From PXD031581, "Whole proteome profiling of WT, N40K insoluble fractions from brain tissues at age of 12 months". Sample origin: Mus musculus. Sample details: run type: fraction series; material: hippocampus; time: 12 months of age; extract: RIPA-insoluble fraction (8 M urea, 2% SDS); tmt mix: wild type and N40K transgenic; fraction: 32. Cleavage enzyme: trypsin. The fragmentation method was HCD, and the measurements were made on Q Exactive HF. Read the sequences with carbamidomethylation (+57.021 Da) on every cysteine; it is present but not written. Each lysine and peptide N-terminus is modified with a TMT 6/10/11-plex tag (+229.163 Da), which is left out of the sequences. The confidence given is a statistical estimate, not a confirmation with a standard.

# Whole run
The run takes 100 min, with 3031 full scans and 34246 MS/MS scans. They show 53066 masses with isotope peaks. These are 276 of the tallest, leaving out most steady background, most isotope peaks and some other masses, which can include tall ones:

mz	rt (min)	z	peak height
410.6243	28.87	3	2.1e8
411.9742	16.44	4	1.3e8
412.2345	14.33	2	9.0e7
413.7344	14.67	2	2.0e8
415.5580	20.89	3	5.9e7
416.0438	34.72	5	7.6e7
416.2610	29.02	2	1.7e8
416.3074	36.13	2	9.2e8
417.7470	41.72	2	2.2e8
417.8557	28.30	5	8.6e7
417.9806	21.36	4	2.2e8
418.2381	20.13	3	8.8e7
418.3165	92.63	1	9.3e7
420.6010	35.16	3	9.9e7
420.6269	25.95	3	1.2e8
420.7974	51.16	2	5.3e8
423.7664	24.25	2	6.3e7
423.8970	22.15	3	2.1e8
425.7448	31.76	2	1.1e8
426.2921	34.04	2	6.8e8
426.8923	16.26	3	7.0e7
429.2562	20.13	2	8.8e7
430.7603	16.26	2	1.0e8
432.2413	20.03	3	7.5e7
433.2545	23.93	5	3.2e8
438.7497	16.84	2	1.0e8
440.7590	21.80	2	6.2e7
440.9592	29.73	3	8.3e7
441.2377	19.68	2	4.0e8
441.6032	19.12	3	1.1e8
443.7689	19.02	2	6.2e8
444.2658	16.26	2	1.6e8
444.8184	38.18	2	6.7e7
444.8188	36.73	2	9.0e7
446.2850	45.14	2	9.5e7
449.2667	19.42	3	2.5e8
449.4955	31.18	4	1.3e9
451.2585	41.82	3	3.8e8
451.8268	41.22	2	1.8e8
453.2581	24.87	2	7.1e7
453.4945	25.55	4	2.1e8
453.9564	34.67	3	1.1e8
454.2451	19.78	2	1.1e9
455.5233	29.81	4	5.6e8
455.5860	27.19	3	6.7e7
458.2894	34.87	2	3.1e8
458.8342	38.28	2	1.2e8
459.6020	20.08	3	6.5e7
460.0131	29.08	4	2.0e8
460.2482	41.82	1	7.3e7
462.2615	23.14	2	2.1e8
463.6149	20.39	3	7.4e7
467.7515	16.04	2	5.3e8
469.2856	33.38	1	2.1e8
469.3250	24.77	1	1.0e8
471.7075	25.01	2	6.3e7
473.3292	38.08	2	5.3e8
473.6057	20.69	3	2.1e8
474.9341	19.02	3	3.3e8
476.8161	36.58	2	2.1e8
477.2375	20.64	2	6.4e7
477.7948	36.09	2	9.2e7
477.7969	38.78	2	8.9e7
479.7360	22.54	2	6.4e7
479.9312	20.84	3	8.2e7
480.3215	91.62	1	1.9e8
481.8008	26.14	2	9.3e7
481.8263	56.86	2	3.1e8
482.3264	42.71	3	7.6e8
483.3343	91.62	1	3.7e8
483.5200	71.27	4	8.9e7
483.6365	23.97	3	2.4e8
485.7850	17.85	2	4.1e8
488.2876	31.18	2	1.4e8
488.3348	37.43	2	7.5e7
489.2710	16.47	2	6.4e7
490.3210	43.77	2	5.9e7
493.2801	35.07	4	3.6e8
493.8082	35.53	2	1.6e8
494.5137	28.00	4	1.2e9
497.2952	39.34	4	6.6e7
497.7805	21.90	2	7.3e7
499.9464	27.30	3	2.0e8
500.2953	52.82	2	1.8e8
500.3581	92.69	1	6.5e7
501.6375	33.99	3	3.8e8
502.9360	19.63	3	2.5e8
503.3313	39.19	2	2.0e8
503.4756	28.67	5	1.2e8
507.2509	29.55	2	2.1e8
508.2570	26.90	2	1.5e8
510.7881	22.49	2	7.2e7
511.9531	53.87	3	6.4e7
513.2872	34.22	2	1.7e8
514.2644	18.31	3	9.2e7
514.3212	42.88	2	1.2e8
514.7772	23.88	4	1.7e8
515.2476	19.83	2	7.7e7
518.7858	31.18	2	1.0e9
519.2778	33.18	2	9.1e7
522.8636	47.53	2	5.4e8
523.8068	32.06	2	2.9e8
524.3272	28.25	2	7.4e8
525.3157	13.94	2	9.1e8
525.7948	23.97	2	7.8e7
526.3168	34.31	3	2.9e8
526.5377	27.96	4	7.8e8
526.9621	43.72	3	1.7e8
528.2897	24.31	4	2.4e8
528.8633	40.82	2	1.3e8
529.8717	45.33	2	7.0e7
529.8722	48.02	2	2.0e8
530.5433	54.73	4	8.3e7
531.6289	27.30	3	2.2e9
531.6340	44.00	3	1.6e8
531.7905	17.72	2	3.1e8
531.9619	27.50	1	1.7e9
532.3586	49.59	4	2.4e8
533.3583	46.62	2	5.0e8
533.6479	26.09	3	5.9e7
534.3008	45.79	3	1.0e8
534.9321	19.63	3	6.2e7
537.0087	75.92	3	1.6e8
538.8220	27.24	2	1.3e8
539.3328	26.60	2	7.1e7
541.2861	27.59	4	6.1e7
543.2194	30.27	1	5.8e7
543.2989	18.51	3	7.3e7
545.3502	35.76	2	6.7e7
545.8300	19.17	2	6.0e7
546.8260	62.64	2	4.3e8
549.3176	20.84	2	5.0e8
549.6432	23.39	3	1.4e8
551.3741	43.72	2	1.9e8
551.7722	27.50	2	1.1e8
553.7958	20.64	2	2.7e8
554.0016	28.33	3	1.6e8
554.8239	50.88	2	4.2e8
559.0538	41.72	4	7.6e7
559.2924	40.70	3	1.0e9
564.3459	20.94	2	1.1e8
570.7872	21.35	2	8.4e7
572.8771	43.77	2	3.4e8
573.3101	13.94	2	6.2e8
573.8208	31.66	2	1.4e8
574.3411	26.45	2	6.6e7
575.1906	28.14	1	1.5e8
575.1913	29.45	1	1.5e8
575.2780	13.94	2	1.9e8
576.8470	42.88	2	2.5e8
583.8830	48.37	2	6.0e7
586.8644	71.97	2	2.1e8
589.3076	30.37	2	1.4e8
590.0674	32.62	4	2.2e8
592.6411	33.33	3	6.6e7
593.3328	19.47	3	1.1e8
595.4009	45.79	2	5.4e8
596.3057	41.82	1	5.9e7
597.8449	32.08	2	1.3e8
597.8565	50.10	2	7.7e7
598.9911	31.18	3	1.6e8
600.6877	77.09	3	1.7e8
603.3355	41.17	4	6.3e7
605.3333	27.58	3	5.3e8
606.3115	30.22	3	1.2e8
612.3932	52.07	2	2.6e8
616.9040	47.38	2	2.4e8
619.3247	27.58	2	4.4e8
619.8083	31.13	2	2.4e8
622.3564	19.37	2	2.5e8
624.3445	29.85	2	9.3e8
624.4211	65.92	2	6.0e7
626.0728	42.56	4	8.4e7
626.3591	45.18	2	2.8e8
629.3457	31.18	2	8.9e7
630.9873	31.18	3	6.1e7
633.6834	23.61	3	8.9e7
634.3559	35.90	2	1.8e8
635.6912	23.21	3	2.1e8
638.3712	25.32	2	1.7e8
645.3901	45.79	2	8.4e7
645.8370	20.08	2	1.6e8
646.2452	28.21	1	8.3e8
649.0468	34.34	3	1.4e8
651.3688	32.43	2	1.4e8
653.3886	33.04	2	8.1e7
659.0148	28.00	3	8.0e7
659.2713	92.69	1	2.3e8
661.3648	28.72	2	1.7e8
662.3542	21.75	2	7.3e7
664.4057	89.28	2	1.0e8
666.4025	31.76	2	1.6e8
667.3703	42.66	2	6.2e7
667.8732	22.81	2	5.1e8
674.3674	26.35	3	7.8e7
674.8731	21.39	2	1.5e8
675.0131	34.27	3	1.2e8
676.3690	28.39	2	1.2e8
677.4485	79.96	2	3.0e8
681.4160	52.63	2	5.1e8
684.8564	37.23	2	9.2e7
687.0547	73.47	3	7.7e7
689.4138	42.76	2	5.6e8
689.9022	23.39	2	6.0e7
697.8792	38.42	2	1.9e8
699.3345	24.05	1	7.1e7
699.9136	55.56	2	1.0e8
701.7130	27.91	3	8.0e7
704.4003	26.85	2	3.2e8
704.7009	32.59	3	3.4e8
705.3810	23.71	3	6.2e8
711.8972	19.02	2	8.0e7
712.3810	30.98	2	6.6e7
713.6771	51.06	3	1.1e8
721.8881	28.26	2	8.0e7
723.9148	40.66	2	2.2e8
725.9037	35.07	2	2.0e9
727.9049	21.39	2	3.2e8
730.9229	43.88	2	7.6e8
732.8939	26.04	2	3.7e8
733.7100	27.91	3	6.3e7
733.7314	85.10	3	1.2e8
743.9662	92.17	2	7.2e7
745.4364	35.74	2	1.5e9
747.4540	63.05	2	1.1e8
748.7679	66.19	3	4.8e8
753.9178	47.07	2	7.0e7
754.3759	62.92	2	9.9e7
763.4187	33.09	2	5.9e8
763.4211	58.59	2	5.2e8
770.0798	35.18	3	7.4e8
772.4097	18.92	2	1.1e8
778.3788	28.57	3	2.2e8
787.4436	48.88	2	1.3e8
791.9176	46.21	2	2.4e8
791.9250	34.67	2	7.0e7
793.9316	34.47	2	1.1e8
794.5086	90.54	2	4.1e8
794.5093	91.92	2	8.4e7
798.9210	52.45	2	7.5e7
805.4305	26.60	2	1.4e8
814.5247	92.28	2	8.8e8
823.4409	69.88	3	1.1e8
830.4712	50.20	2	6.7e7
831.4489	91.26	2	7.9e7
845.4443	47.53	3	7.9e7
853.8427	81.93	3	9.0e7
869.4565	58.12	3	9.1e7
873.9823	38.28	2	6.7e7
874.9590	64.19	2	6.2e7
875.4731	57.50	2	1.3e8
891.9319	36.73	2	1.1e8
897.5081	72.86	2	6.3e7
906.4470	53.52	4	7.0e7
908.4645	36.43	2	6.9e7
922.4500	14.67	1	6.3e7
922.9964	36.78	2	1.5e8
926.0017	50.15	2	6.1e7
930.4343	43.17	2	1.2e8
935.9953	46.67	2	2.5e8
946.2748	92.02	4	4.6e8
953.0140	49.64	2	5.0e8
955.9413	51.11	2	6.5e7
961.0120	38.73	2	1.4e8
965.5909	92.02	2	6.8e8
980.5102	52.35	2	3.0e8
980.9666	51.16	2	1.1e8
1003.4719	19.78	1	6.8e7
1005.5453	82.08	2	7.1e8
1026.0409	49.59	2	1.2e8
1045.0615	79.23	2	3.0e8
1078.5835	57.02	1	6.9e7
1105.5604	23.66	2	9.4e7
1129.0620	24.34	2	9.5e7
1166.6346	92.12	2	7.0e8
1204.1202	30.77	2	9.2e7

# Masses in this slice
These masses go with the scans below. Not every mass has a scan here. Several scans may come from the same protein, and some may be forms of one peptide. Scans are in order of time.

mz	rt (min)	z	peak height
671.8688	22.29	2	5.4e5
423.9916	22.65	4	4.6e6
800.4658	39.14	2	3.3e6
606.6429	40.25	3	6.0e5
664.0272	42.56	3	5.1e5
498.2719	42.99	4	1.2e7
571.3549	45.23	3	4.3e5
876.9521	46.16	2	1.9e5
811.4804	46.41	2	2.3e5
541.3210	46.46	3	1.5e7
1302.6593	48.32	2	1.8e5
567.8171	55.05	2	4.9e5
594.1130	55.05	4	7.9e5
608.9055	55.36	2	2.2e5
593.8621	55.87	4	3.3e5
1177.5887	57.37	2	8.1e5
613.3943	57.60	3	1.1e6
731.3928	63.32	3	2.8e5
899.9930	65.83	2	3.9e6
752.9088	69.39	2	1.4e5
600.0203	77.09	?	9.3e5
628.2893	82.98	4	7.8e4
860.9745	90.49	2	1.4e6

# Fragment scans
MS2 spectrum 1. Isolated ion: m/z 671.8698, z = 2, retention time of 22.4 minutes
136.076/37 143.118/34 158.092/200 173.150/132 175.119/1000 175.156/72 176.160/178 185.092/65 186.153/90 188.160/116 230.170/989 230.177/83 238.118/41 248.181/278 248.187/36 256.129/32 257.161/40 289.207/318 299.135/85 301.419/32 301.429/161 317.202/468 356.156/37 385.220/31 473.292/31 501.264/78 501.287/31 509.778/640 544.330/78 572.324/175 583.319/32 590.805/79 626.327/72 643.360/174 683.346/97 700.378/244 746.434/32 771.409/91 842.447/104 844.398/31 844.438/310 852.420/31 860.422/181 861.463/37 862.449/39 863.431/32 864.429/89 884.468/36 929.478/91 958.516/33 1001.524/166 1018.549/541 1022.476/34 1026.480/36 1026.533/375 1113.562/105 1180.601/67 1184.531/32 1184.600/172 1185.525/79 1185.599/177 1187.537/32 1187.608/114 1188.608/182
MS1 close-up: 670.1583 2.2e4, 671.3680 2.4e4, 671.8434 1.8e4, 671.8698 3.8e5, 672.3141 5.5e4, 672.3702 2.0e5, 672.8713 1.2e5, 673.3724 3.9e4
Marked peaks: 175.119: y1 +R, 771.409: y9, 842.447: y10 +A, 929.478: y11 +S, 1026.533: y12 +P, 317.202: b1 +S, 501.287: b3 +PS, 572.324: b4 +A, 643.360: b5 +A, 700.378: b6 +G, 884.468: b8 +PS, 158.092: y1-NH3, 385.220: y4-NH3, 626.327: y7-NH3, 683.346: y8-NH3, 289.207: a1, 473.292: a3, 544.330: a4, 238.118: PSA-H2O internal, 256.129: PSA internal, 299.135: GPSG internal, 356.156: PSGGG internal, 230.170: intact tag
Candidates:
* SPSAAGPSGGGLR: near certain, 99%
Source protein: Sphingosine 1-phosphate receptor 5 (S1pr5, Q91X56)

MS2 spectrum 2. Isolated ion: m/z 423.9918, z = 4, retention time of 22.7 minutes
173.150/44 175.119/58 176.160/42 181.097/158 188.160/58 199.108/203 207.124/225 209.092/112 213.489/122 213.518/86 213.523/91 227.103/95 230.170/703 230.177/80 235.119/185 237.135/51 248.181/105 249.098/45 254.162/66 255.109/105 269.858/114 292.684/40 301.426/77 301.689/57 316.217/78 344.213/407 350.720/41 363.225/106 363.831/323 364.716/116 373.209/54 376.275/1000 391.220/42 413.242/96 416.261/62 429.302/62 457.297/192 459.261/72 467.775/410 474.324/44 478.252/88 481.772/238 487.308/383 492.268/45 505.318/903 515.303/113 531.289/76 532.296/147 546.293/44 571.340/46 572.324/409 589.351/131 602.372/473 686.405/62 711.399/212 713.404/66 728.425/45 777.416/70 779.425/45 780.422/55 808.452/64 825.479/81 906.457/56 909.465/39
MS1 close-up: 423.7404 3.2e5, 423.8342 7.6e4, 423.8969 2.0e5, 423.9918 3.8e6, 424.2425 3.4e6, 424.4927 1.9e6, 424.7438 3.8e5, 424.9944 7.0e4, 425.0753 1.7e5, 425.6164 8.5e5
Marked peaks: 376.275: y1 +K, 505.318: y2 +E, 602.372: y3 +P, 301.689: y3^2+, 344.213: b1 +N, 457.297: b2 +L, 572.324: b3 +D, 728.425: b4 +R, 364.716: b4^2+, 825.479: b5 +P, 413.242: b5^2+, 481.772: b6^2+ +H, 546.293: b7^2+ +E, 487.308: y2-H2O, 292.684: y3-H2O^2+, 713.404: y4-H2O, 711.399: b4-NH3, 808.452: b5-NH3, 316.217: a1, 429.302: a2, 199.108: EP-CO internal, 207.124: PH-CO internal, 209.092: EP-H2O internal, 227.103: EP internal, 235.119: PH internal, 254.162: RP internal, 391.220: RPH internal, 230.170: intact tag
Candidates:
* NLDRPHEPEK: near certain, 99%
Source protein: Actin-binding protein WASF1 (Wasf1, Q8R5H6)

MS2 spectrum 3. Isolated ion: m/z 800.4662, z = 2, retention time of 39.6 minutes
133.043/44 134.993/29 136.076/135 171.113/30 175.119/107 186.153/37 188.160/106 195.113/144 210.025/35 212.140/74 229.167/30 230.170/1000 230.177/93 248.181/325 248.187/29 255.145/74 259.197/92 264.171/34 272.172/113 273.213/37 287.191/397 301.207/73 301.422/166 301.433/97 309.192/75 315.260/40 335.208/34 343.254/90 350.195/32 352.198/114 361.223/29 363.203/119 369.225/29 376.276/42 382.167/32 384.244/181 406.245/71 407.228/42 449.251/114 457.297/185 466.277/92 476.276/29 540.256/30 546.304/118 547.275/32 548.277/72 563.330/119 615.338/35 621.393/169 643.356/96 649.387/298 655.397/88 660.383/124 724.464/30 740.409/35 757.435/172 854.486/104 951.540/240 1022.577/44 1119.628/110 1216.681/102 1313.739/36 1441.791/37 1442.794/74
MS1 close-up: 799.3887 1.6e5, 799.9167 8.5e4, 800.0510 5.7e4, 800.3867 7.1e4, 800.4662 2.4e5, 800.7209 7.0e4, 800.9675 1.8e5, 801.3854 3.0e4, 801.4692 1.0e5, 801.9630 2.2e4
Marked peaks: 175.119: y1 +R, 272.172: y2 +P, 369.225: y3 +P, 466.277: y4 +P, 563.330: y5 +P, 660.383: y6 +P, 757.435: y7 +P, 854.486: y8 +P, 951.540: y9 +P, 476.276: y9^2+, 1022.577: y10 +A, 1119.628: y11 +P, 1216.681: y12 +P, 1313.739: y13 +P, 287.191: b1 +G, 384.244: b2 +P, 649.387: b5 +PPA, 255.145: y2-NH3, 352.198: y3-NH3, 449.251: y4-NH3, 546.304: y5-NH3, 643.356: y6-NH3, 740.409: y7-NH3, 259.197: a1, 621.393: a5, 195.113: PP internal, 363.203: PPPA internal, 230.170: intact tag
Candidates:
* GPPPAPPPPPPPPR: near certain, 99%
Source protein: Serine/threonine-protein kinase LMTK3 (Lmtk3, Q5XJV6)

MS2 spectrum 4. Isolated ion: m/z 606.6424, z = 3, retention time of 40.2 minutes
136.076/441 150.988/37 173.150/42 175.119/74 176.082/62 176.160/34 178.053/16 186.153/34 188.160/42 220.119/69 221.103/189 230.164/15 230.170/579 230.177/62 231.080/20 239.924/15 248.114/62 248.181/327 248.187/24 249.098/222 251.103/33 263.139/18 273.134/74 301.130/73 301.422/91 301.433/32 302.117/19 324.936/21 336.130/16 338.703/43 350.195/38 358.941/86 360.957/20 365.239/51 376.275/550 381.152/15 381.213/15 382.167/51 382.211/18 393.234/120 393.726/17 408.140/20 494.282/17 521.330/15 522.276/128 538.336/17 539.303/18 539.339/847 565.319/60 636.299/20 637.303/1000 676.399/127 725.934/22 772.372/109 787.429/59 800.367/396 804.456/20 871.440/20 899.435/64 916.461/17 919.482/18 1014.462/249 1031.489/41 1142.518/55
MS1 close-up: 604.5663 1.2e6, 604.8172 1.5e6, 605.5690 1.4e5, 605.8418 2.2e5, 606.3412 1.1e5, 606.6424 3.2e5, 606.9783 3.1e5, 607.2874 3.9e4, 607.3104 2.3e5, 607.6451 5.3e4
Marked peaks: 376.275: y1 +K, 539.339: y2 +Y, 676.399: y3 +H, 338.703: y3^2+, 804.456: y4 +Q, 919.482: y5 +D, 393.234: b1 +Y, 522.276: b2 +E, 637.303: b3 +D, 800.367: b4 +Y, 899.435: b5 +V, 1014.462: b6 +D, 1142.518: b7 +Q, 521.330: y2-H2O, 787.429: y4-NH3, 365.239: a1, 494.282: a2, 772.372: a4, 871.440: a5, 263.139: YV internal, 273.134: HY-CO internal, 301.130: HY internal, 381.152: DQH internal, 408.140: EDY internal, 136.076: imm Y, 230.170: intact tag
Candidates:
* YEDYVDQHYK: near certain, 99%
Source protein: Intraflagellar transport protein 172 homolog (Ift172, Q6VH22)

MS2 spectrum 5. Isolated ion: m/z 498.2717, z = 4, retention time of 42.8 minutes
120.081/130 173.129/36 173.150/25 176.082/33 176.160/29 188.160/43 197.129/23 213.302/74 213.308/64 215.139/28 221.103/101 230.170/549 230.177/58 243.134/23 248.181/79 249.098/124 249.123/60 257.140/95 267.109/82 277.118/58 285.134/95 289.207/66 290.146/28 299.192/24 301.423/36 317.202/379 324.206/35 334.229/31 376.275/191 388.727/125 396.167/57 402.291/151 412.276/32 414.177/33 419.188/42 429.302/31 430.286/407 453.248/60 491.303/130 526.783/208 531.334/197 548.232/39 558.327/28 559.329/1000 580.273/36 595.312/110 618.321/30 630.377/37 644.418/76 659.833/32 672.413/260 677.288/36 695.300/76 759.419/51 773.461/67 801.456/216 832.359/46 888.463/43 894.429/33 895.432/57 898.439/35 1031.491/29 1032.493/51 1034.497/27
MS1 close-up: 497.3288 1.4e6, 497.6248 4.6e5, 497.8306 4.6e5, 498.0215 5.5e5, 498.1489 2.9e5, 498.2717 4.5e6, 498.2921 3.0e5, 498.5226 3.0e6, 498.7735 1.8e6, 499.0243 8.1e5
Marked peaks: 376.275: y1 +K, 491.303: y2 +D, 324.206: y3^2+ +R, 388.727: y4^2+ +E, 453.248: y5^2+ +E, 526.783: y6^2+ +F, 595.312: y7^2+ +H, 659.833: y8^2+ +E, 317.202: b1 +S, 430.286: b2 +I, 559.329: b3 +E, 672.413: b4 +L, 801.456: b5 +E, 630.377: y3-NH3, 759.419: y4-NH3, 888.463: y5-NH3, 412.276: b2-H2O, 289.207: a1, 402.291: a2, 531.334: a3, 644.418: a4, 773.461: a5, 215.139: IE-CO internal, 243.134: IE internal, 249.098: EH-H2O internal, 249.123: FE-CO internal, 257.140: HF-CO internal, 267.109: EH internal, 277.118: FE internal, 285.134: HF internal, 396.167: EHF-H2O internal, 414.177: EHF internal, 120.081: imm F, 230.170: intact tag
Candidates:
* SIELEHFEERDK: near certain, 99%
Source protein: Serine/threonine-protein kinase DCLK2 (Dclk2, Q6PGN3)

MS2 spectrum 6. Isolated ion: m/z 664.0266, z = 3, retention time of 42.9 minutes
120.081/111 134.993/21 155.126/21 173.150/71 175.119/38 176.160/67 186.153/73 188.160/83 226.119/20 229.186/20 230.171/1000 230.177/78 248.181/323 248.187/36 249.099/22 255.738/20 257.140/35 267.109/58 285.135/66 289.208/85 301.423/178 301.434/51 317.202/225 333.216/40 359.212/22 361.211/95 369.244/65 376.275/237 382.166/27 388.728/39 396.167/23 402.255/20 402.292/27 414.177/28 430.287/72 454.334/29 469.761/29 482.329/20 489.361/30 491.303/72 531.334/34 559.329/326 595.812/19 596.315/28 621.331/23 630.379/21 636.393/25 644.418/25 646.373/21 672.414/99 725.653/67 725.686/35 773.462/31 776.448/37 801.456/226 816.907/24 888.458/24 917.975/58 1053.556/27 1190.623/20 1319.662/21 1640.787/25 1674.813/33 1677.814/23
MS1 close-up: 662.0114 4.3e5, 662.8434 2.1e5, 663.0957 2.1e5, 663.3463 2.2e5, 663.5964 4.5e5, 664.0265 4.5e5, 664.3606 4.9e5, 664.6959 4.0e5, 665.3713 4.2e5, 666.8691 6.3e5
Same neutral mass as scan 5, at another charge and at about the same time. Recurring here: scan 5's b1, b2, b3, b4, b5, y1, y2 and y4^2+.
Marked peaks: 376.275: y1 +K, 491.303: y2 +D, 776.448: y4 +ER, 388.728: y4^2+, 317.202: b1 +S, 430.287: b2 +I, 559.329: b3 +E, 672.414: b4 +L, 801.456: b5 +E, 469.761: b6^2+ +H, 630.379: y3-NH3, 888.458: y5-NH3, 289.208: a1, 402.292: a2, 531.334: a3, 644.418: a4, 773.462: a5, 396.167: EHF-H2O internal, 414.177: EHF internal, 120.081: imm F, 230.171: intact tag
Candidates:
* SIELEHFEERDK: near certain, 99%
Source protein: Serine/threonine-protein kinase DCLK2 (Dclk2, Q6PGN3)

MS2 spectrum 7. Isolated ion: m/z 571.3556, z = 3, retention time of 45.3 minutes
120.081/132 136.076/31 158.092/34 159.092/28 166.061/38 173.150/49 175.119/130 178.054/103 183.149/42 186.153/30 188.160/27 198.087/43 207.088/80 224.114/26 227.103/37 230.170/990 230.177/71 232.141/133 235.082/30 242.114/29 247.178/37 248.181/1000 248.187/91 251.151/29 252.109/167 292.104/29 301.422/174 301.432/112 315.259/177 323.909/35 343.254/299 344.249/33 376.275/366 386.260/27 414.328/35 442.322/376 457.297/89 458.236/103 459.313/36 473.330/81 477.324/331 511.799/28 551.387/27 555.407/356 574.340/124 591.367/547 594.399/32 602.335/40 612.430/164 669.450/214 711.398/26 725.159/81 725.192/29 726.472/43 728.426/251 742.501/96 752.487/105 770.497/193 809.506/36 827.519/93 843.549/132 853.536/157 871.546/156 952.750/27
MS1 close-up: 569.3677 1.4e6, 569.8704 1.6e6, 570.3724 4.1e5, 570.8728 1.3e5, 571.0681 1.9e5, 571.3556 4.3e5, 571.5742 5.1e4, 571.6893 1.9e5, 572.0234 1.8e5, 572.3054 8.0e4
Marked peaks: 376.275: y1 +K, 477.324: y2 +T, 591.367: y3 +N, 728.426: y4 +H, 343.254: b1 +I, 442.322: b2 +V, 555.407: b3 +L, 612.430: b4 +G, 669.450: b5 +G, 770.497: b6 +T, 871.546: b7 +T, 459.313: y2-H2O, 574.340: y3-NH3, 711.398: y4-NH3, 752.487: b6-H2O, 853.536: b7-H2O, 315.259: a1, 414.328: a2, 742.501: a6, 843.549: a7, 224.114: HN-CO internal, 251.151: IH internal, 252.109: HN internal, 230.170: intact tag
Candidates:
* IVLGGTTIHNTK: near certain, 99%
Source protein: Vacuolar protein sorting-associated protein 45 (Vps45, P97390)

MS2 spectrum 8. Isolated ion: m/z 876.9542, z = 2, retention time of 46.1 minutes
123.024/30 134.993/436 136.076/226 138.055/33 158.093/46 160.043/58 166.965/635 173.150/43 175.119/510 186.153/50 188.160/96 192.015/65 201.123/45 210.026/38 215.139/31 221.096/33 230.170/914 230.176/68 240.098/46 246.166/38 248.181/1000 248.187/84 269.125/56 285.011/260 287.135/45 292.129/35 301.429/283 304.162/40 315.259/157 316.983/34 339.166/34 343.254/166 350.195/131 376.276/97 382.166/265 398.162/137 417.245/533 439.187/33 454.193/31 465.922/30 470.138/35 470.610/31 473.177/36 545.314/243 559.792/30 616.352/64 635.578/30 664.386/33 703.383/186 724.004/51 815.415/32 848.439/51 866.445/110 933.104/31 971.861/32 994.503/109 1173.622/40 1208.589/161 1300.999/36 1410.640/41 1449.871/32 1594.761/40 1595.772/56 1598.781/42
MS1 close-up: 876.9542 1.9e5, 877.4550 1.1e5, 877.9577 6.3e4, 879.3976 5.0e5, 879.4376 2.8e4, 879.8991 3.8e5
Marked peaks: 175.119: y1 +R, 304.162: y2 +E, 417.245: y3 +L, 1208.589: y10, 1410.640: y12 +SD, 343.254: b1 +L, 545.314: b3 +SD, 616.352: b4 +A, 703.383: b5 +S, 866.445: b6 +Y, 994.503: b7 +Q, 158.093: y1-NH3, 287.135: y2-NH3, 848.439: b6-H2O, 315.259: a1, 136.076: imm Y, 230.170: intact tag
Candidates:
* LSDASYQQVDLER: near certain, 99%
Source protein: Dixin (Dixdc1, Q80Y83)

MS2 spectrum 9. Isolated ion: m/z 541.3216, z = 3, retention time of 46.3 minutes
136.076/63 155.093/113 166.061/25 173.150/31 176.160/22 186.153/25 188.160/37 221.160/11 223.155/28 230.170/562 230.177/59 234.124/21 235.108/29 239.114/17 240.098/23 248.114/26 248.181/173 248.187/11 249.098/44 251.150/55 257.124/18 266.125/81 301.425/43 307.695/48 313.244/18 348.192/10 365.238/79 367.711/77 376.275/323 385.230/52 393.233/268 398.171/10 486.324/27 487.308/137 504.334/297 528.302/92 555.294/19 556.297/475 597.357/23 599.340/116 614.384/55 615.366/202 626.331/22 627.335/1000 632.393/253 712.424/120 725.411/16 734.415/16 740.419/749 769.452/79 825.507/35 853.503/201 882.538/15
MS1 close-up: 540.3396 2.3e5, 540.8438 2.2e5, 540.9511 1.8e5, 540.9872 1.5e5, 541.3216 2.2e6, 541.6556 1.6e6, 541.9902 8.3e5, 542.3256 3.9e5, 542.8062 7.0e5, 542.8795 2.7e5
Marked peaks: 376.275: y1 +K, 504.334: y2 +Q, 632.393: y3 +Q, 769.452: y4 +H, 385.230: y4^2+, 882.538: y5 +L, 615.366: y8^2+ +YAL, 393.233: b1 +Y, 556.297: b2 +Y, 627.335: b3 +A, 740.419: b4 +L, 853.503: b5 +L, 486.324: y2-H2O, 487.308: y2-NH3, 614.384: y3-H2O, 365.238: a1, 528.302: a2, 599.340: a3, 712.424: a4, 825.507: a5, 223.155: LH-CO internal, 235.108: YA internal, 251.150: LH internal, 257.124: QQ internal, 266.125: HQ internal, 348.192: YAL internal, 136.076: imm Y, 230.170: intact tag
Candidates:
* YYALLHQQK: near certain, 99%
Source protein: Sodium/calcium exchanger 2 (Slc8a2, Q8K596)

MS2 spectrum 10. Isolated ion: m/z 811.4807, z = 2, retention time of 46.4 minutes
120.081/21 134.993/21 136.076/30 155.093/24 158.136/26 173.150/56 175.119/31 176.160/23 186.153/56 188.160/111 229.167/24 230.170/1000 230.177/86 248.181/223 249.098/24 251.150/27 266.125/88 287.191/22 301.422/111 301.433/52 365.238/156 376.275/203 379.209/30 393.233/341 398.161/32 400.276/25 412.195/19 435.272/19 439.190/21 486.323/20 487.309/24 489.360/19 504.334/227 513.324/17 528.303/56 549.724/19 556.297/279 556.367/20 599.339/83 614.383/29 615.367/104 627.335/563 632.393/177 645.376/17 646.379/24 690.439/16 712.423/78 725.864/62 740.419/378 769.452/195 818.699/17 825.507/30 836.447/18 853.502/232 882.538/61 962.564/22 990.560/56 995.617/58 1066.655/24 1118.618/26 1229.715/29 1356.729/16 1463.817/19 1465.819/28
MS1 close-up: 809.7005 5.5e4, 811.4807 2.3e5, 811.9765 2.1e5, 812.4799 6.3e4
The same neutral mass as scan 9, in a different charge state and at about the same time. Recurring here: that scan's b4, b5, y1, y2, y3, y4, y5 and y8^2+.
Marked peaks: 376.275: y1 +K, 504.334: y2 +Q, 632.393: y3 +Q, 769.452: y4 +H, 882.538: y5 +L, 995.617: y6 +L, 1066.655: y7 +A, 1229.715: y8 +Y, 615.367: y8^2+, 393.233: b1 +Y, 556.297: b2 +Y, 627.335: b3 +A, 740.419: b4 +L, 853.502: b5 +L, 990.560: b6 +H, 1118.618: b7 +Q, 486.323: y2-H2O, 487.309: y2-NH3, 614.383: y3-H2O, 365.238: a1, 528.303: a2, 599.339: a3, 712.423: a4, 825.507: a5, 962.564: a6, 251.150: LH internal, 266.125: HQ internal, 379.209: LHQ internal, 435.272: ALLH internal, 136.076: imm Y, 230.170: intact tag
Candidates:
* YYALLHQQK: near certain, 99%
Source protein: Sodium/calcium exchanger 2 (Slc8a2, Q8K596)

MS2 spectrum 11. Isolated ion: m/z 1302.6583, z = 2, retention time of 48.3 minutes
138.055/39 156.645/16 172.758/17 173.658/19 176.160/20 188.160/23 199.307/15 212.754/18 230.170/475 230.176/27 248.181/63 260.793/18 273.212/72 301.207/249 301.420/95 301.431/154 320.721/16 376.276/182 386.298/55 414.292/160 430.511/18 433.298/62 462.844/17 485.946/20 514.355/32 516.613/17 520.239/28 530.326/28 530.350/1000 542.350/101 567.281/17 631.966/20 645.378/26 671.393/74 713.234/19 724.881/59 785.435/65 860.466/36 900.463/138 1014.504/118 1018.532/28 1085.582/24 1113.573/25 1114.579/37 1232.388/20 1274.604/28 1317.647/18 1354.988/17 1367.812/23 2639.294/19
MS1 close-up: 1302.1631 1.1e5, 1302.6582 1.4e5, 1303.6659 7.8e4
Marked peaks: 376.276: y1 +K, 433.298: y2 +G, 530.350: y3 +P, 645.378: y4 +D, 860.466: y7 +GGT, 1018.532: y9 +SA, 301.207: b1 +A, 414.292: b2 +L, 542.350: b3 +Q, 671.393: b4 +E, 785.435: b5 +N, 900.463: b6 +D, 1014.504: b7 +N, 1113.573: b8 +V, 273.212: a1, 386.298: a2, 514.355: a3, 1085.582: a8, 230.170: intact tag, 1114.579: b8 isotope
Candidates:
* ALQENDNVCAQLSAGGTDPGK via the M+1 peak: likely, 80%
* ALQENDNVCAQ[Deamidated]LSAGGTDPGK: long shot, 20%
The extra dalton could be deamidation or an isotope peak.
Source protein: CCR4-NOT transcription complex subunit 10 (Cnot10, Q8BH15)

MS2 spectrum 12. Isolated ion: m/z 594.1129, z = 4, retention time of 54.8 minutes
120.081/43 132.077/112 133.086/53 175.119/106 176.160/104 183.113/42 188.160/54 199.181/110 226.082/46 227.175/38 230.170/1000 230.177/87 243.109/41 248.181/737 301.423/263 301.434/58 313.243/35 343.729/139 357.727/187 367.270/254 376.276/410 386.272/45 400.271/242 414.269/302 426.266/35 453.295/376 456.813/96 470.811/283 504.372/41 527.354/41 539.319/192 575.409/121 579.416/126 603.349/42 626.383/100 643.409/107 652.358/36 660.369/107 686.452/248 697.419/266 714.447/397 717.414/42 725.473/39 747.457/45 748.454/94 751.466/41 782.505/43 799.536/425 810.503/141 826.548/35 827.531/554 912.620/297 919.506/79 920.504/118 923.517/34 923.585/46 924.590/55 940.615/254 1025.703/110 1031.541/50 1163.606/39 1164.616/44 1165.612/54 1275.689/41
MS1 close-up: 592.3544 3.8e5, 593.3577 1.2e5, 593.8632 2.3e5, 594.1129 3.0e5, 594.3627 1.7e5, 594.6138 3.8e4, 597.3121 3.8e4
Marked peaks: 376.276: y1 +K, 367.270: y2^2+ +K, 453.295: y4^2+ +GD, 539.319: y6^2+ +GN[Deamidated], 603.349: y7^2+ +Q, 660.369: y8^2+ +N, 386.272: b1 +R, 643.409: b4 +GIS, 714.447: b5 +A, 357.727: b5^2+, 827.531: b6 +L, 414.269: b6^2+, 940.615: b7 +L, 470.811: b7^2+, 527.354: b8^2+ +L, 426.266: b2-NH3, 626.383: b4-NH3, 697.419: b5-NH3, 810.503: b6-NH3, 923.585: b7-NH3, 686.452: a5, 799.536: a6, 912.620: a7, 199.181: LL-CO internal, 227.175: LL internal, 243.109: NQ internal, 230.170: intact tag, 924.590: b7-NH3 isotope
Candidates:
* RGISALLLNQGN[Deamidated]GDKK via the M+1 peak: very likely, 90%
Source protein: Sodium/calcium exchanger 2 (Slc8a2, Q8K596)

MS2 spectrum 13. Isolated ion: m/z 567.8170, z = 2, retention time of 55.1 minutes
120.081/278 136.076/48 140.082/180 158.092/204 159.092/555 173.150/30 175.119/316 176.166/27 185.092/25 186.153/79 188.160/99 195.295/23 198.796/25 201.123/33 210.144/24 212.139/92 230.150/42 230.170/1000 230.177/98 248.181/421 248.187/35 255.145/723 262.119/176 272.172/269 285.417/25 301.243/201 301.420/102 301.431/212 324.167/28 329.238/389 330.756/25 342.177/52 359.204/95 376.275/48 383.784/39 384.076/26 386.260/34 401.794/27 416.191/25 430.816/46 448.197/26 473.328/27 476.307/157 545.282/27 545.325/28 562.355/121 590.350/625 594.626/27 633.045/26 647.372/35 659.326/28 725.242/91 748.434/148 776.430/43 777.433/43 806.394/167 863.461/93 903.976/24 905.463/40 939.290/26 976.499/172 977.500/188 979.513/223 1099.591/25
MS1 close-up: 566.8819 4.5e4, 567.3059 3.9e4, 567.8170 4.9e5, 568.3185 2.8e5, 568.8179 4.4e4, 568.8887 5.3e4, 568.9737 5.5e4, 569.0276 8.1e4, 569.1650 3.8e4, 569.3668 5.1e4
Marked peaks: 175.119: y1 +R, 272.172: y2 +P, 359.204: y3 +S, 545.282: y4 +W, 659.326: y5 +N, 806.394: y6 +F, 329.238: b1 +V, 476.307: b2 +F, 590.350: b3 +N, 776.430: b4 +W, 863.461: b5 +S, 158.092: y1-NH3, 255.145: y2-NH3, 342.177: y3-NH3, 301.243: a1, 562.355: a3, 748.434: a4, 185.092: SP internal, 262.119: FN internal, 448.197: FNW internal, 120.081: imm F, 159.092: imm W, 230.170: intact tag, 777.433: b4 isotope
Candidates:
* VFNWSPR: near certain, 99%
Source protein: Intraflagellar transport protein 172 homolog (Ift172, Q6VH22)

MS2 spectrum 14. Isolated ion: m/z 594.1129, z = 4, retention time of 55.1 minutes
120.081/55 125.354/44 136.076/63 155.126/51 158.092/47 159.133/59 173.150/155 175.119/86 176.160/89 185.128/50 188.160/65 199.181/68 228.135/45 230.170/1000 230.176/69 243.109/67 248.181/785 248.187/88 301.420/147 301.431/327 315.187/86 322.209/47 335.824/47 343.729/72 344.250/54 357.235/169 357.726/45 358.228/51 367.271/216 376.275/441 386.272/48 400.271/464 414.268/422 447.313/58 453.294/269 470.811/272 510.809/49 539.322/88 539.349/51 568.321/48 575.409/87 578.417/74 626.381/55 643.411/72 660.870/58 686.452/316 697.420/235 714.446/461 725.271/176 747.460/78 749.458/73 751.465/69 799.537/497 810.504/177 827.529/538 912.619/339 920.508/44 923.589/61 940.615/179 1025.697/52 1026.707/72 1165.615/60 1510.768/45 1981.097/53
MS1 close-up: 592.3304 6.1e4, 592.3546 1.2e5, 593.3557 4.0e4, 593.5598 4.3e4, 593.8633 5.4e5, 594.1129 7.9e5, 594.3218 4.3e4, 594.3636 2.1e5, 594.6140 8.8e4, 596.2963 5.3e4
Marked peaks: 376.275: y1 +K, 367.271: y2^2+ +K, 453.294: y4^2+ +GD, 510.809: y5^2+ +N[Deamidated], 539.322: y6^2+ +G, 386.272: b1 +R, 643.411: b4 +GIS, 322.209: b4^2+, 714.446: b5 +A, 357.726: b5^2+, 827.529: b6 +L, 414.268: b6^2+, 940.615: b7 +L, 470.811: b7^2+, 539.349: b3-NH3, 626.381: b4-NH3, 697.420: b5-NH3, 810.504: b6-NH3, 923.589: b7-NH3, 686.452: a5, 799.537: a6, 912.619: a7, 230.170: intact tag, 358.228: b5^2+ isotope
Candidates:
* RGISALLLNQGN[Deamidated]GDKK via the M+1 peak: very likely, 90%
Source protein: Sodium/calcium exchanger 2 (Slc8a2, Q8K596)

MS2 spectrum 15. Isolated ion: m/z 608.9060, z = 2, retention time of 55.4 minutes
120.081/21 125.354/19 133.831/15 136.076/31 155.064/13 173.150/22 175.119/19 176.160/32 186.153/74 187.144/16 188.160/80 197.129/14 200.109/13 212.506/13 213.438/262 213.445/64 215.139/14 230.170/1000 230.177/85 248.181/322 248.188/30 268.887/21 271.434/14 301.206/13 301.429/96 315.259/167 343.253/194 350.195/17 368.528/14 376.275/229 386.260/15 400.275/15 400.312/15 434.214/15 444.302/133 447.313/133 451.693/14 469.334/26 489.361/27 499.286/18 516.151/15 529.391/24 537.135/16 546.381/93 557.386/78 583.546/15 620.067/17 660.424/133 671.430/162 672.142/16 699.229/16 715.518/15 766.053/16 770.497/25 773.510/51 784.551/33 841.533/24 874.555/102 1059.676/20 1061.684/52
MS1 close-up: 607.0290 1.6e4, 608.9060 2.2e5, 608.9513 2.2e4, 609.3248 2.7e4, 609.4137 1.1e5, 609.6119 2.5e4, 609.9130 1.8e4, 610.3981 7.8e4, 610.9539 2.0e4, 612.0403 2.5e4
Marked peaks: 376.275: y1 +K, 447.313: y2 +A, 546.381: y3 +V, 660.424: y4 +N, 773.510: y5 +L, 874.555: y6 +T, 343.253: b1 +I, 444.302: b2 +T, 557.386: b3 +L, 671.430: b4 +N, 770.497: b5 +V, 841.533: b6 +A, 315.259: a1, 529.391: a3, 230.170: intact tag
Candidates:
* ITLNVAK: near certain, 99%
Source protein: Leucine-rich repeat-containing protein 18 (Lrrc18, Q9CQ07)

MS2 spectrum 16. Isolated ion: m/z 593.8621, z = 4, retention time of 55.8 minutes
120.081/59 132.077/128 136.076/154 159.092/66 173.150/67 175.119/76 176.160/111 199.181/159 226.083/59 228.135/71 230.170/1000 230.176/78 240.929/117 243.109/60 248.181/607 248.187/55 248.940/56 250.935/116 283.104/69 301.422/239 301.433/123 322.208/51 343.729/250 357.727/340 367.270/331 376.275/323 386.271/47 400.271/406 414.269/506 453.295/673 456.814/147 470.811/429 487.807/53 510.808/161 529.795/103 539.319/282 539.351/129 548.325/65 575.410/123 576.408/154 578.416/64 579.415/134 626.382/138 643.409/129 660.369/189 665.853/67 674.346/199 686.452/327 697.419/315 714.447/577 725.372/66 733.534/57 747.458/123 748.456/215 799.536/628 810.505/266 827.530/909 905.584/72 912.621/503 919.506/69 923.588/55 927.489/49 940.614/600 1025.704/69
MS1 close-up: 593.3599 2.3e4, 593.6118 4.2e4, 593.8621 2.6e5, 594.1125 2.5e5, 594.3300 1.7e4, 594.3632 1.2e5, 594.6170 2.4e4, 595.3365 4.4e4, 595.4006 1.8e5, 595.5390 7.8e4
Marked peaks: 376.275: y1 +K, 733.534: y2 +K, 367.270: y2^2+, 905.584: y4 +GD, 453.295: y4^2+, 510.808: y5^2+ +N[Deamidated], 539.319: y6^2+ +G, 660.369: y8^2+ +NQ, 386.271: b1 +R, 643.409: b4 +GIS, 322.208: b4^2+, 714.447: b5 +A, 357.727: b5^2+, 827.530: b6 +L, 414.269: b6^2+, 940.614: b7 +L, 470.811: b7^2+, 539.351: b3-NH3, 626.382: b4-NH3, 697.419: b5-NH3, 810.505: b6-NH3, 923.588: b7-NH3, 686.452: a5, 799.536: a6, 912.621: a7, 228.135: LN internal, 243.109: NQ internal, 230.170: intact tag
Candidates:
* RGISALLLNQGN[Deamidated]GDKK: near certain, 99%
Source protein: Sodium/calcium exchanger 2 (Slc8a2, Q8K596)

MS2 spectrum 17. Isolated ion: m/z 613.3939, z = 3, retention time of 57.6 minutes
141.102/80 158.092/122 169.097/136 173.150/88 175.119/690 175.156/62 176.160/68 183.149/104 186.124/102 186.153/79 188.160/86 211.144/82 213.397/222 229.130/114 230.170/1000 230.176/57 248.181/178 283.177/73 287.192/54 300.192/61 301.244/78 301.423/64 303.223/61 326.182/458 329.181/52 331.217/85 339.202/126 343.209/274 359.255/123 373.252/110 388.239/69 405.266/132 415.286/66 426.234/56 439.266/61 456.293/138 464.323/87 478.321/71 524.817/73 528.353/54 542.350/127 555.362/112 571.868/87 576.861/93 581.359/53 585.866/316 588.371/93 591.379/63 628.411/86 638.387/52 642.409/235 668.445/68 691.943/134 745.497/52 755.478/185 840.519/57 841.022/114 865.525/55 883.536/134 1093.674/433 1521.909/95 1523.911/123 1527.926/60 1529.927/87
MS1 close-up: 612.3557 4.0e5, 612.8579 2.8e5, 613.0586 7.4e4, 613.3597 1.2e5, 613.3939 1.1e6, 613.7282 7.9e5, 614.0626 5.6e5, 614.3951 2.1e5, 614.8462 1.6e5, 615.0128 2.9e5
Marked peaks: 175.119: y1 +R, 343.209: y3 +PA, 456.293: y4 +L, 555.362: y5 +V, 668.445: y6 +L, 755.478: y7 +S, 883.536: y8 +Q, 1093.674: y10 +PI, 331.217: b1 +T, 388.239: b2 +G, 745.497: b3 +K, 373.252: b3^2+, 478.321: b5^2+ +PI, 542.350: b6^2+ +Q, 585.866: b7^2+ +S, 642.409: b8^2+ +L, 691.943: b9^2+ +V, 158.092: y1-NH3, 229.130: y2-NH3, 326.182: y3-NH3, 439.266: y4-NH3, 865.525: y8-H2O, 576.861: b7-H2O^2+, 303.223: a1, 141.102: PA-CO internal, 169.097: PA internal, 183.149: PI-CO internal, 211.144: PI internal, 300.192: SLV internal, 329.181: IQS internal, 339.202: PIQ internal, 415.286: GK internal, 426.234: PIQS internal, 638.387: PIQSLV internal, 230.170: intact tag
Candidates:
* TGKPIQSLVLPAR: near certain, 99%
Source protein: NACHT and WD repeat domain-containing protein 2 (Nwd2, Q6P5U7)

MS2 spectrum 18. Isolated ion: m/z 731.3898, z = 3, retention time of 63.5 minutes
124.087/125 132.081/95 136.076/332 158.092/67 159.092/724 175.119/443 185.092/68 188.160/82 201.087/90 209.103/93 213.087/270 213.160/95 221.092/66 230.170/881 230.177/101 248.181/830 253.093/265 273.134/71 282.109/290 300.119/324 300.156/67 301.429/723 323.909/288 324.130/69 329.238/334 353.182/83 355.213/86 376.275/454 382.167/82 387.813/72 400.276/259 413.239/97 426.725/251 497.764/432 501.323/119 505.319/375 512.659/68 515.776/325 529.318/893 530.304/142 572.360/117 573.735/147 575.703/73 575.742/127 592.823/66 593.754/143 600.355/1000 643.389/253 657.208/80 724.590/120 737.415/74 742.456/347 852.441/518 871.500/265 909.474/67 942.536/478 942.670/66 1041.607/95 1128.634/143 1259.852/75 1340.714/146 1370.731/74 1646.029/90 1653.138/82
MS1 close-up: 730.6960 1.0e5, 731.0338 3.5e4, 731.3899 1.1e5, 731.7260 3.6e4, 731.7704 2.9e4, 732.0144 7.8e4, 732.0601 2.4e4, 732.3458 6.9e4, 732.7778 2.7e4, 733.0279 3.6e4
Marked peaks: 175.119: y1 +R, 530.304: y5, 643.389: y6 +L, 742.456: y7 +V, 871.500: y8 +E, 942.536: y9 +A, 1041.607: y10 +V, 1128.634: y11 +S, 1340.714: y13 +PD, 329.238: b1 +V, 400.276: b2 +A, 529.318: b3 +E, 600.355: b4 +A, 737.415: b5 +H, 852.441: b6 +D, 426.725: b6^2+, 158.092: y1-NH3, 501.323: a3, 572.360: a4, 282.109: PDS-H2O internal, 300.119: PDS internal, 300.156: VAE internal, 324.130: AHD internal, 413.239: AEVL internal, 230.170: intact tag
Candidates:
* VAEAHDPDSVAEVLVGQAR: near certain, 99%
Source protein: Intraflagellar transport protein 172 homolog (Ift172, Q6VH22)

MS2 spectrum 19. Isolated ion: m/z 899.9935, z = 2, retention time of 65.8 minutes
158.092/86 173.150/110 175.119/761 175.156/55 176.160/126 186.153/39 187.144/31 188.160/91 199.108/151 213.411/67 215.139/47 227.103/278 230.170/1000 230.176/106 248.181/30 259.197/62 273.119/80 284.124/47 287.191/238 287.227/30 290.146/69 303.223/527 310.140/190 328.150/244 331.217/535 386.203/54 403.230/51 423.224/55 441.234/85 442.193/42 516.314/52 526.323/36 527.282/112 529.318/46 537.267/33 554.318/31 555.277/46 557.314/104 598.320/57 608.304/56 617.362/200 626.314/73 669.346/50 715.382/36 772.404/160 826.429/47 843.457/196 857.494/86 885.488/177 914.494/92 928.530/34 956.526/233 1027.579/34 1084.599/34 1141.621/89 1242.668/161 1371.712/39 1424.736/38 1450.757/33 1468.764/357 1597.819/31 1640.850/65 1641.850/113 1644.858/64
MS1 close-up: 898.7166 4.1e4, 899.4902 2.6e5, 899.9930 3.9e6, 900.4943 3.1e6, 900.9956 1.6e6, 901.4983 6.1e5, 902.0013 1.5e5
Marked peaks: 175.119: y1 +R, 290.146: y2 +D, 403.230: y3 +L, 516.314: y4 +L, 617.362: y5 +T, 843.457: y7 +PE, 914.494: y8 +A, 1027.579: y9 +L, 1084.599: y10 +G, 1141.621: y11 +G, 1242.668: y12 +T, 1371.712: y13 +E, 1468.764: y14 +P, 331.217: b1 +T, 557.314: b3 +PE, 715.382: b5 +TG, 772.404: b6 +G, 885.488: b7 +L, 956.526: b8 +A, 158.092: y1-NH3, 273.119: y2-NH3, 386.203: y3-NH3, 826.429: y7-NH3, 1450.757: y14-H2O, 303.223: a1, 529.318: a3, 857.494: a7, 928.530: a8, 187.144: TL-CO internal, 199.108: PE-CO internal, 215.139: TL internal, 227.103: PE internal, 310.140: PET-H2O internal, 328.150: PET internal, 441.234: PETL internal, 442.193: PETGG internal, 554.318: PETLL internal, 555.277: PETGGL internal, 669.346: PETLLD internal, 230.170: intact tag
Candidates:
* TPETGGLAPETLLDR: near certain, 99%
Source protein: Serine/threonine-protein kinase LMTK3 (Lmtk3, Q5XJV6)

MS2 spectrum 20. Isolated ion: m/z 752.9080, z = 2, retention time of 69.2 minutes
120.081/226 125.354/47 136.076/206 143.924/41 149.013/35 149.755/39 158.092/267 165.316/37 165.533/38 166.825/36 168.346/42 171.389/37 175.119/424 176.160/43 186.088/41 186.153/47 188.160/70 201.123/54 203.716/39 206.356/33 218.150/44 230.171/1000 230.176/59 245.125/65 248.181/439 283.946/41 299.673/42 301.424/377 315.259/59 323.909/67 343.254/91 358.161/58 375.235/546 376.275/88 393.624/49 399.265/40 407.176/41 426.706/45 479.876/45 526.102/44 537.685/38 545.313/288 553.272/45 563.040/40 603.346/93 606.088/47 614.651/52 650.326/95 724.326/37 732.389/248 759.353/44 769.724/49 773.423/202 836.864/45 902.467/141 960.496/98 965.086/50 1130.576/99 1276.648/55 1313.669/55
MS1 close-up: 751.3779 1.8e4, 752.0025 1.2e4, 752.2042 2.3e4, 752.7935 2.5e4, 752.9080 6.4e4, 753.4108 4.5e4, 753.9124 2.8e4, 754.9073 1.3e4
Marked peaks: 175.119: y1 +R, 375.235: y3 +LS, 603.346: y5 +LD, 732.389: y6 +E, 960.496: y8 +ID, 343.254: b1 +L, 545.313: b3 +SD, 773.423: b5 +ID, 902.467: b6 +E, 1130.576: b8 +LD, 158.092: y1-NH3, 245.125: y2-NH3, 315.259: a1, 358.161: IDE internal, 230.171: intact tag
Candidates:
* LSDIDELDLSR: near certain, 99%
Source protein: Leucine-rich repeat-containing protein 18 (Lrrc18, Q9CQ07)

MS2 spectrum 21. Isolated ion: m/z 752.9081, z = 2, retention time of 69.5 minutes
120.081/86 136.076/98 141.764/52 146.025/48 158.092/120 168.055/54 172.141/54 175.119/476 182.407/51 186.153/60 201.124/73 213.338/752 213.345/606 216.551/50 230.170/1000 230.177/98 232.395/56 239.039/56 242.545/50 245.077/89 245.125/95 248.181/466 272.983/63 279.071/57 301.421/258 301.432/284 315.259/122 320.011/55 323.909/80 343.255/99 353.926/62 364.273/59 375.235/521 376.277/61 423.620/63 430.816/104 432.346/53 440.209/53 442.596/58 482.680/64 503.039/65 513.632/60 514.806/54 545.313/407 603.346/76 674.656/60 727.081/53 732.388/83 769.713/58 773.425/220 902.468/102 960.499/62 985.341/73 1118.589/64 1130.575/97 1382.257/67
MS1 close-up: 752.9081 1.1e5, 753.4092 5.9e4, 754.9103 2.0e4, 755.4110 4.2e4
The same precursor as scan 20 and at about the same time. Recurring here: that scan's b5, b6, b8, y1, y3, y5, y6 and y8.
Marked peaks: 175.119: y1 +R, 375.235: y3 +LS, 603.346: y5 +LD, 732.388: y6 +E, 960.499: y8 +ID, 343.255: b1 +L, 545.313: b3 +SD, 773.425: b5 +ID, 902.468: b6 +E, 1130.575: b8 +LD, 158.092: y1-NH3, 245.125: y2-NH3, 315.259: a1, 230.170: intact tag
Candidates:
* LSDIDELDLSR: near certain, 99%
Source protein: Leucine-rich repeat-containing protein 18 (Lrrc18, Q9CQ07)

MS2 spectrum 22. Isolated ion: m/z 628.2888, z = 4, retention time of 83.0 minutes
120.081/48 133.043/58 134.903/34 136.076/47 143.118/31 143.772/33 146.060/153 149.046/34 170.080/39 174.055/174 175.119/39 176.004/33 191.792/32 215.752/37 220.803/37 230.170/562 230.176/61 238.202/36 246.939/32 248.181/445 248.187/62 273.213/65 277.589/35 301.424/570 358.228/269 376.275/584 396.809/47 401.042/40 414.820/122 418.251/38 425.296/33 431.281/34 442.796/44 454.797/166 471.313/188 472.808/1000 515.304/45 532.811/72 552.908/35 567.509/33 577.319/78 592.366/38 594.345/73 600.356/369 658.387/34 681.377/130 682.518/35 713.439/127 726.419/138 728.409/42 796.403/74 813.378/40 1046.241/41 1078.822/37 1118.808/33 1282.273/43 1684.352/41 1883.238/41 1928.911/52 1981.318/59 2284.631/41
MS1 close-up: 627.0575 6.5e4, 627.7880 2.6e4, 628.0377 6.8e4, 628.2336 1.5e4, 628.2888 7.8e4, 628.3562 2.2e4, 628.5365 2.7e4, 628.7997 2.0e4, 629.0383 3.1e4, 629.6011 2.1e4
Marked peaks: no ion series assigned
Candidates: not identified

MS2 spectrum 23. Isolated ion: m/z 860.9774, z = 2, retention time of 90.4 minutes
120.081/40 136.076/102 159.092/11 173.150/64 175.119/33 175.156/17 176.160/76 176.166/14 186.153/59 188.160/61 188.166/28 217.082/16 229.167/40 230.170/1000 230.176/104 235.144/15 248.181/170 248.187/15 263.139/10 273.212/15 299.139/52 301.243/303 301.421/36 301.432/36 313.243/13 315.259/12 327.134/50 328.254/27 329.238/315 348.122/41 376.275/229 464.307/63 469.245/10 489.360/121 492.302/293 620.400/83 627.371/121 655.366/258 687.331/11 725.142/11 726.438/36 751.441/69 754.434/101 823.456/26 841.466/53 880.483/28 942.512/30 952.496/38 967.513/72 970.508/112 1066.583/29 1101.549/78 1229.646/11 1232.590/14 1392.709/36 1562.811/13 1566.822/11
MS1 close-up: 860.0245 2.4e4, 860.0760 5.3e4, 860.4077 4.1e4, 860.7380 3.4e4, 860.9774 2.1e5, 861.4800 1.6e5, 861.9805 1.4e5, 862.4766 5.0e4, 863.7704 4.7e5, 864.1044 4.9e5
Marked peaks: 376.275: y1 +K, 489.360: y2 +L, 620.400: y3 +M, 751.441: y4 +M, 880.483: y5 +E, 967.513: y6 +S, 1066.583: y7 +V, 1229.646: y8 +Y, 1392.709: y9 +Y, 329.238: b1 +V, 492.302: b2 +Y, 655.366: b3 +Y, 754.434: b4 +V, 841.466: b5 +S, 970.508: b6 +E, 1101.549: b7 +M, 1232.590: b8 +M, 823.456: b5-H2O, 952.496: b6-H2O, 301.243: a1, 464.307: a2, 627.371: a3, 726.438: a4, 942.512: a6, 217.082: SE internal, 235.144: YV-CO internal, 263.139: YV internal, 299.139: YY-CO internal, 327.134: YY internal, 348.122: SEM internal, 136.076: imm Y, 230.170: intact tag
Candidates:
* VYYVSEMMLK: near certain, 99%
Source protein: 60S ribosome subunit biogenesis protein NIP7 homolog (Nip7, Q9CXK8)

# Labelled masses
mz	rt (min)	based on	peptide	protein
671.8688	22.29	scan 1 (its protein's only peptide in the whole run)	SPSAAGPSGGGLR	S1pr5 (rests on one peptide)
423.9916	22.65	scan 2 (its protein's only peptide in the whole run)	NLDRPHEPEK	Wasf1 (rests on one peptide)
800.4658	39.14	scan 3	GPPPAPPPPPPPPR	Lmtk3
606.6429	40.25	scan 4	YEDYVDQHYK	Ift172
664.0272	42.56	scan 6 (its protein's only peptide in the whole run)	SIELEHFEERDK	Dclk2 (rests on one peptide)
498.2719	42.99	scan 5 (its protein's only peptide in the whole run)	SIELEHFEERDK	Dclk2 (rests on one peptide)
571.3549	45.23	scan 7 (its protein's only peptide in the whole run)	IVLGGTTIHNTK	Vps45 (rests on one peptide)
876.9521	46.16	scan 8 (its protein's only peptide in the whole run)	LSDASYQQVDLER	Dixdc1 (rests on one peptide)
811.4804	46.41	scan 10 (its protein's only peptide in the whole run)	YYALLHQQK	Slc8a2 (rests on one peptide)
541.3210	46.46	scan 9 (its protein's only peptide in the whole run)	YYALLHQQK	Slc8a2 (rests on one peptide)
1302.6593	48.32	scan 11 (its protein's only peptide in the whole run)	ALQENDNVCAQLSAGGTDPGK via the M+1 peak (uncertain)	Cnot10 (rests on one peptide)
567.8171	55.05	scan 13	VFNWSPR	Ift172
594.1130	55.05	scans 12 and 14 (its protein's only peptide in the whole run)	RGISALLLNQGN[Deamidated]GDKK via the M+1 peak	Slc8a2 (rests on one peptide)
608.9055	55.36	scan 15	ITLNVAK	Lrrc18
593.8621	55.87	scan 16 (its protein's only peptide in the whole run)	RGISALLLNQGN[Deamidated]GDKK	Slc8a2 (rests on one peptide)
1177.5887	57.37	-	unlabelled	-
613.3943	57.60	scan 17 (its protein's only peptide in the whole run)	TGKPIQSLVLPAR	Nwd2 (rests on one peptide)
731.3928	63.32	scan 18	VAEAHDPDSVAEVLVGQAR	Ift172
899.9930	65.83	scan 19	TPETGGLAPETLLDR	Lmtk3
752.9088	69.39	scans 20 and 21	LSDIDELDLSR	Lrrc18
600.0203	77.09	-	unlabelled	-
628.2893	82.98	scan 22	unlabelled	-
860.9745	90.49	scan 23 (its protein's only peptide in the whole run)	VYYVSEMMLK	Nip7 (rests on one peptide)

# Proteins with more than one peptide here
- Scans 3 and 19: 2 peptides of Serine/threonine-protein kinase LMTK3 (Lmtk3, Q5XJV6). These scans cover residues 745-758 and 1014-1028 of its 1424 residues.
- Scans 4, 13 and 18: 3 peptides of Intraflagellar transport protein 172 homolog (Ift172, Q6VH22). These scans cover residues 265-271, 1190-1208 and 1388-1397 of its 1749 residues.
- Scans 9, 10, 12, 14 and 16: 2 peptides of Sodium/calcium exchanger 2 (Slc8a2, Q8K596). These scans cover residues 340-348 and 619-634 of its 921 residues.
- Scans 15, 20 and 21: 2 peptides of Leucine-rich repeat-containing protein 18 (Lrrc18, Q9CQ07). These scans cover residues 13-19 and 49-59 of its 262 residues.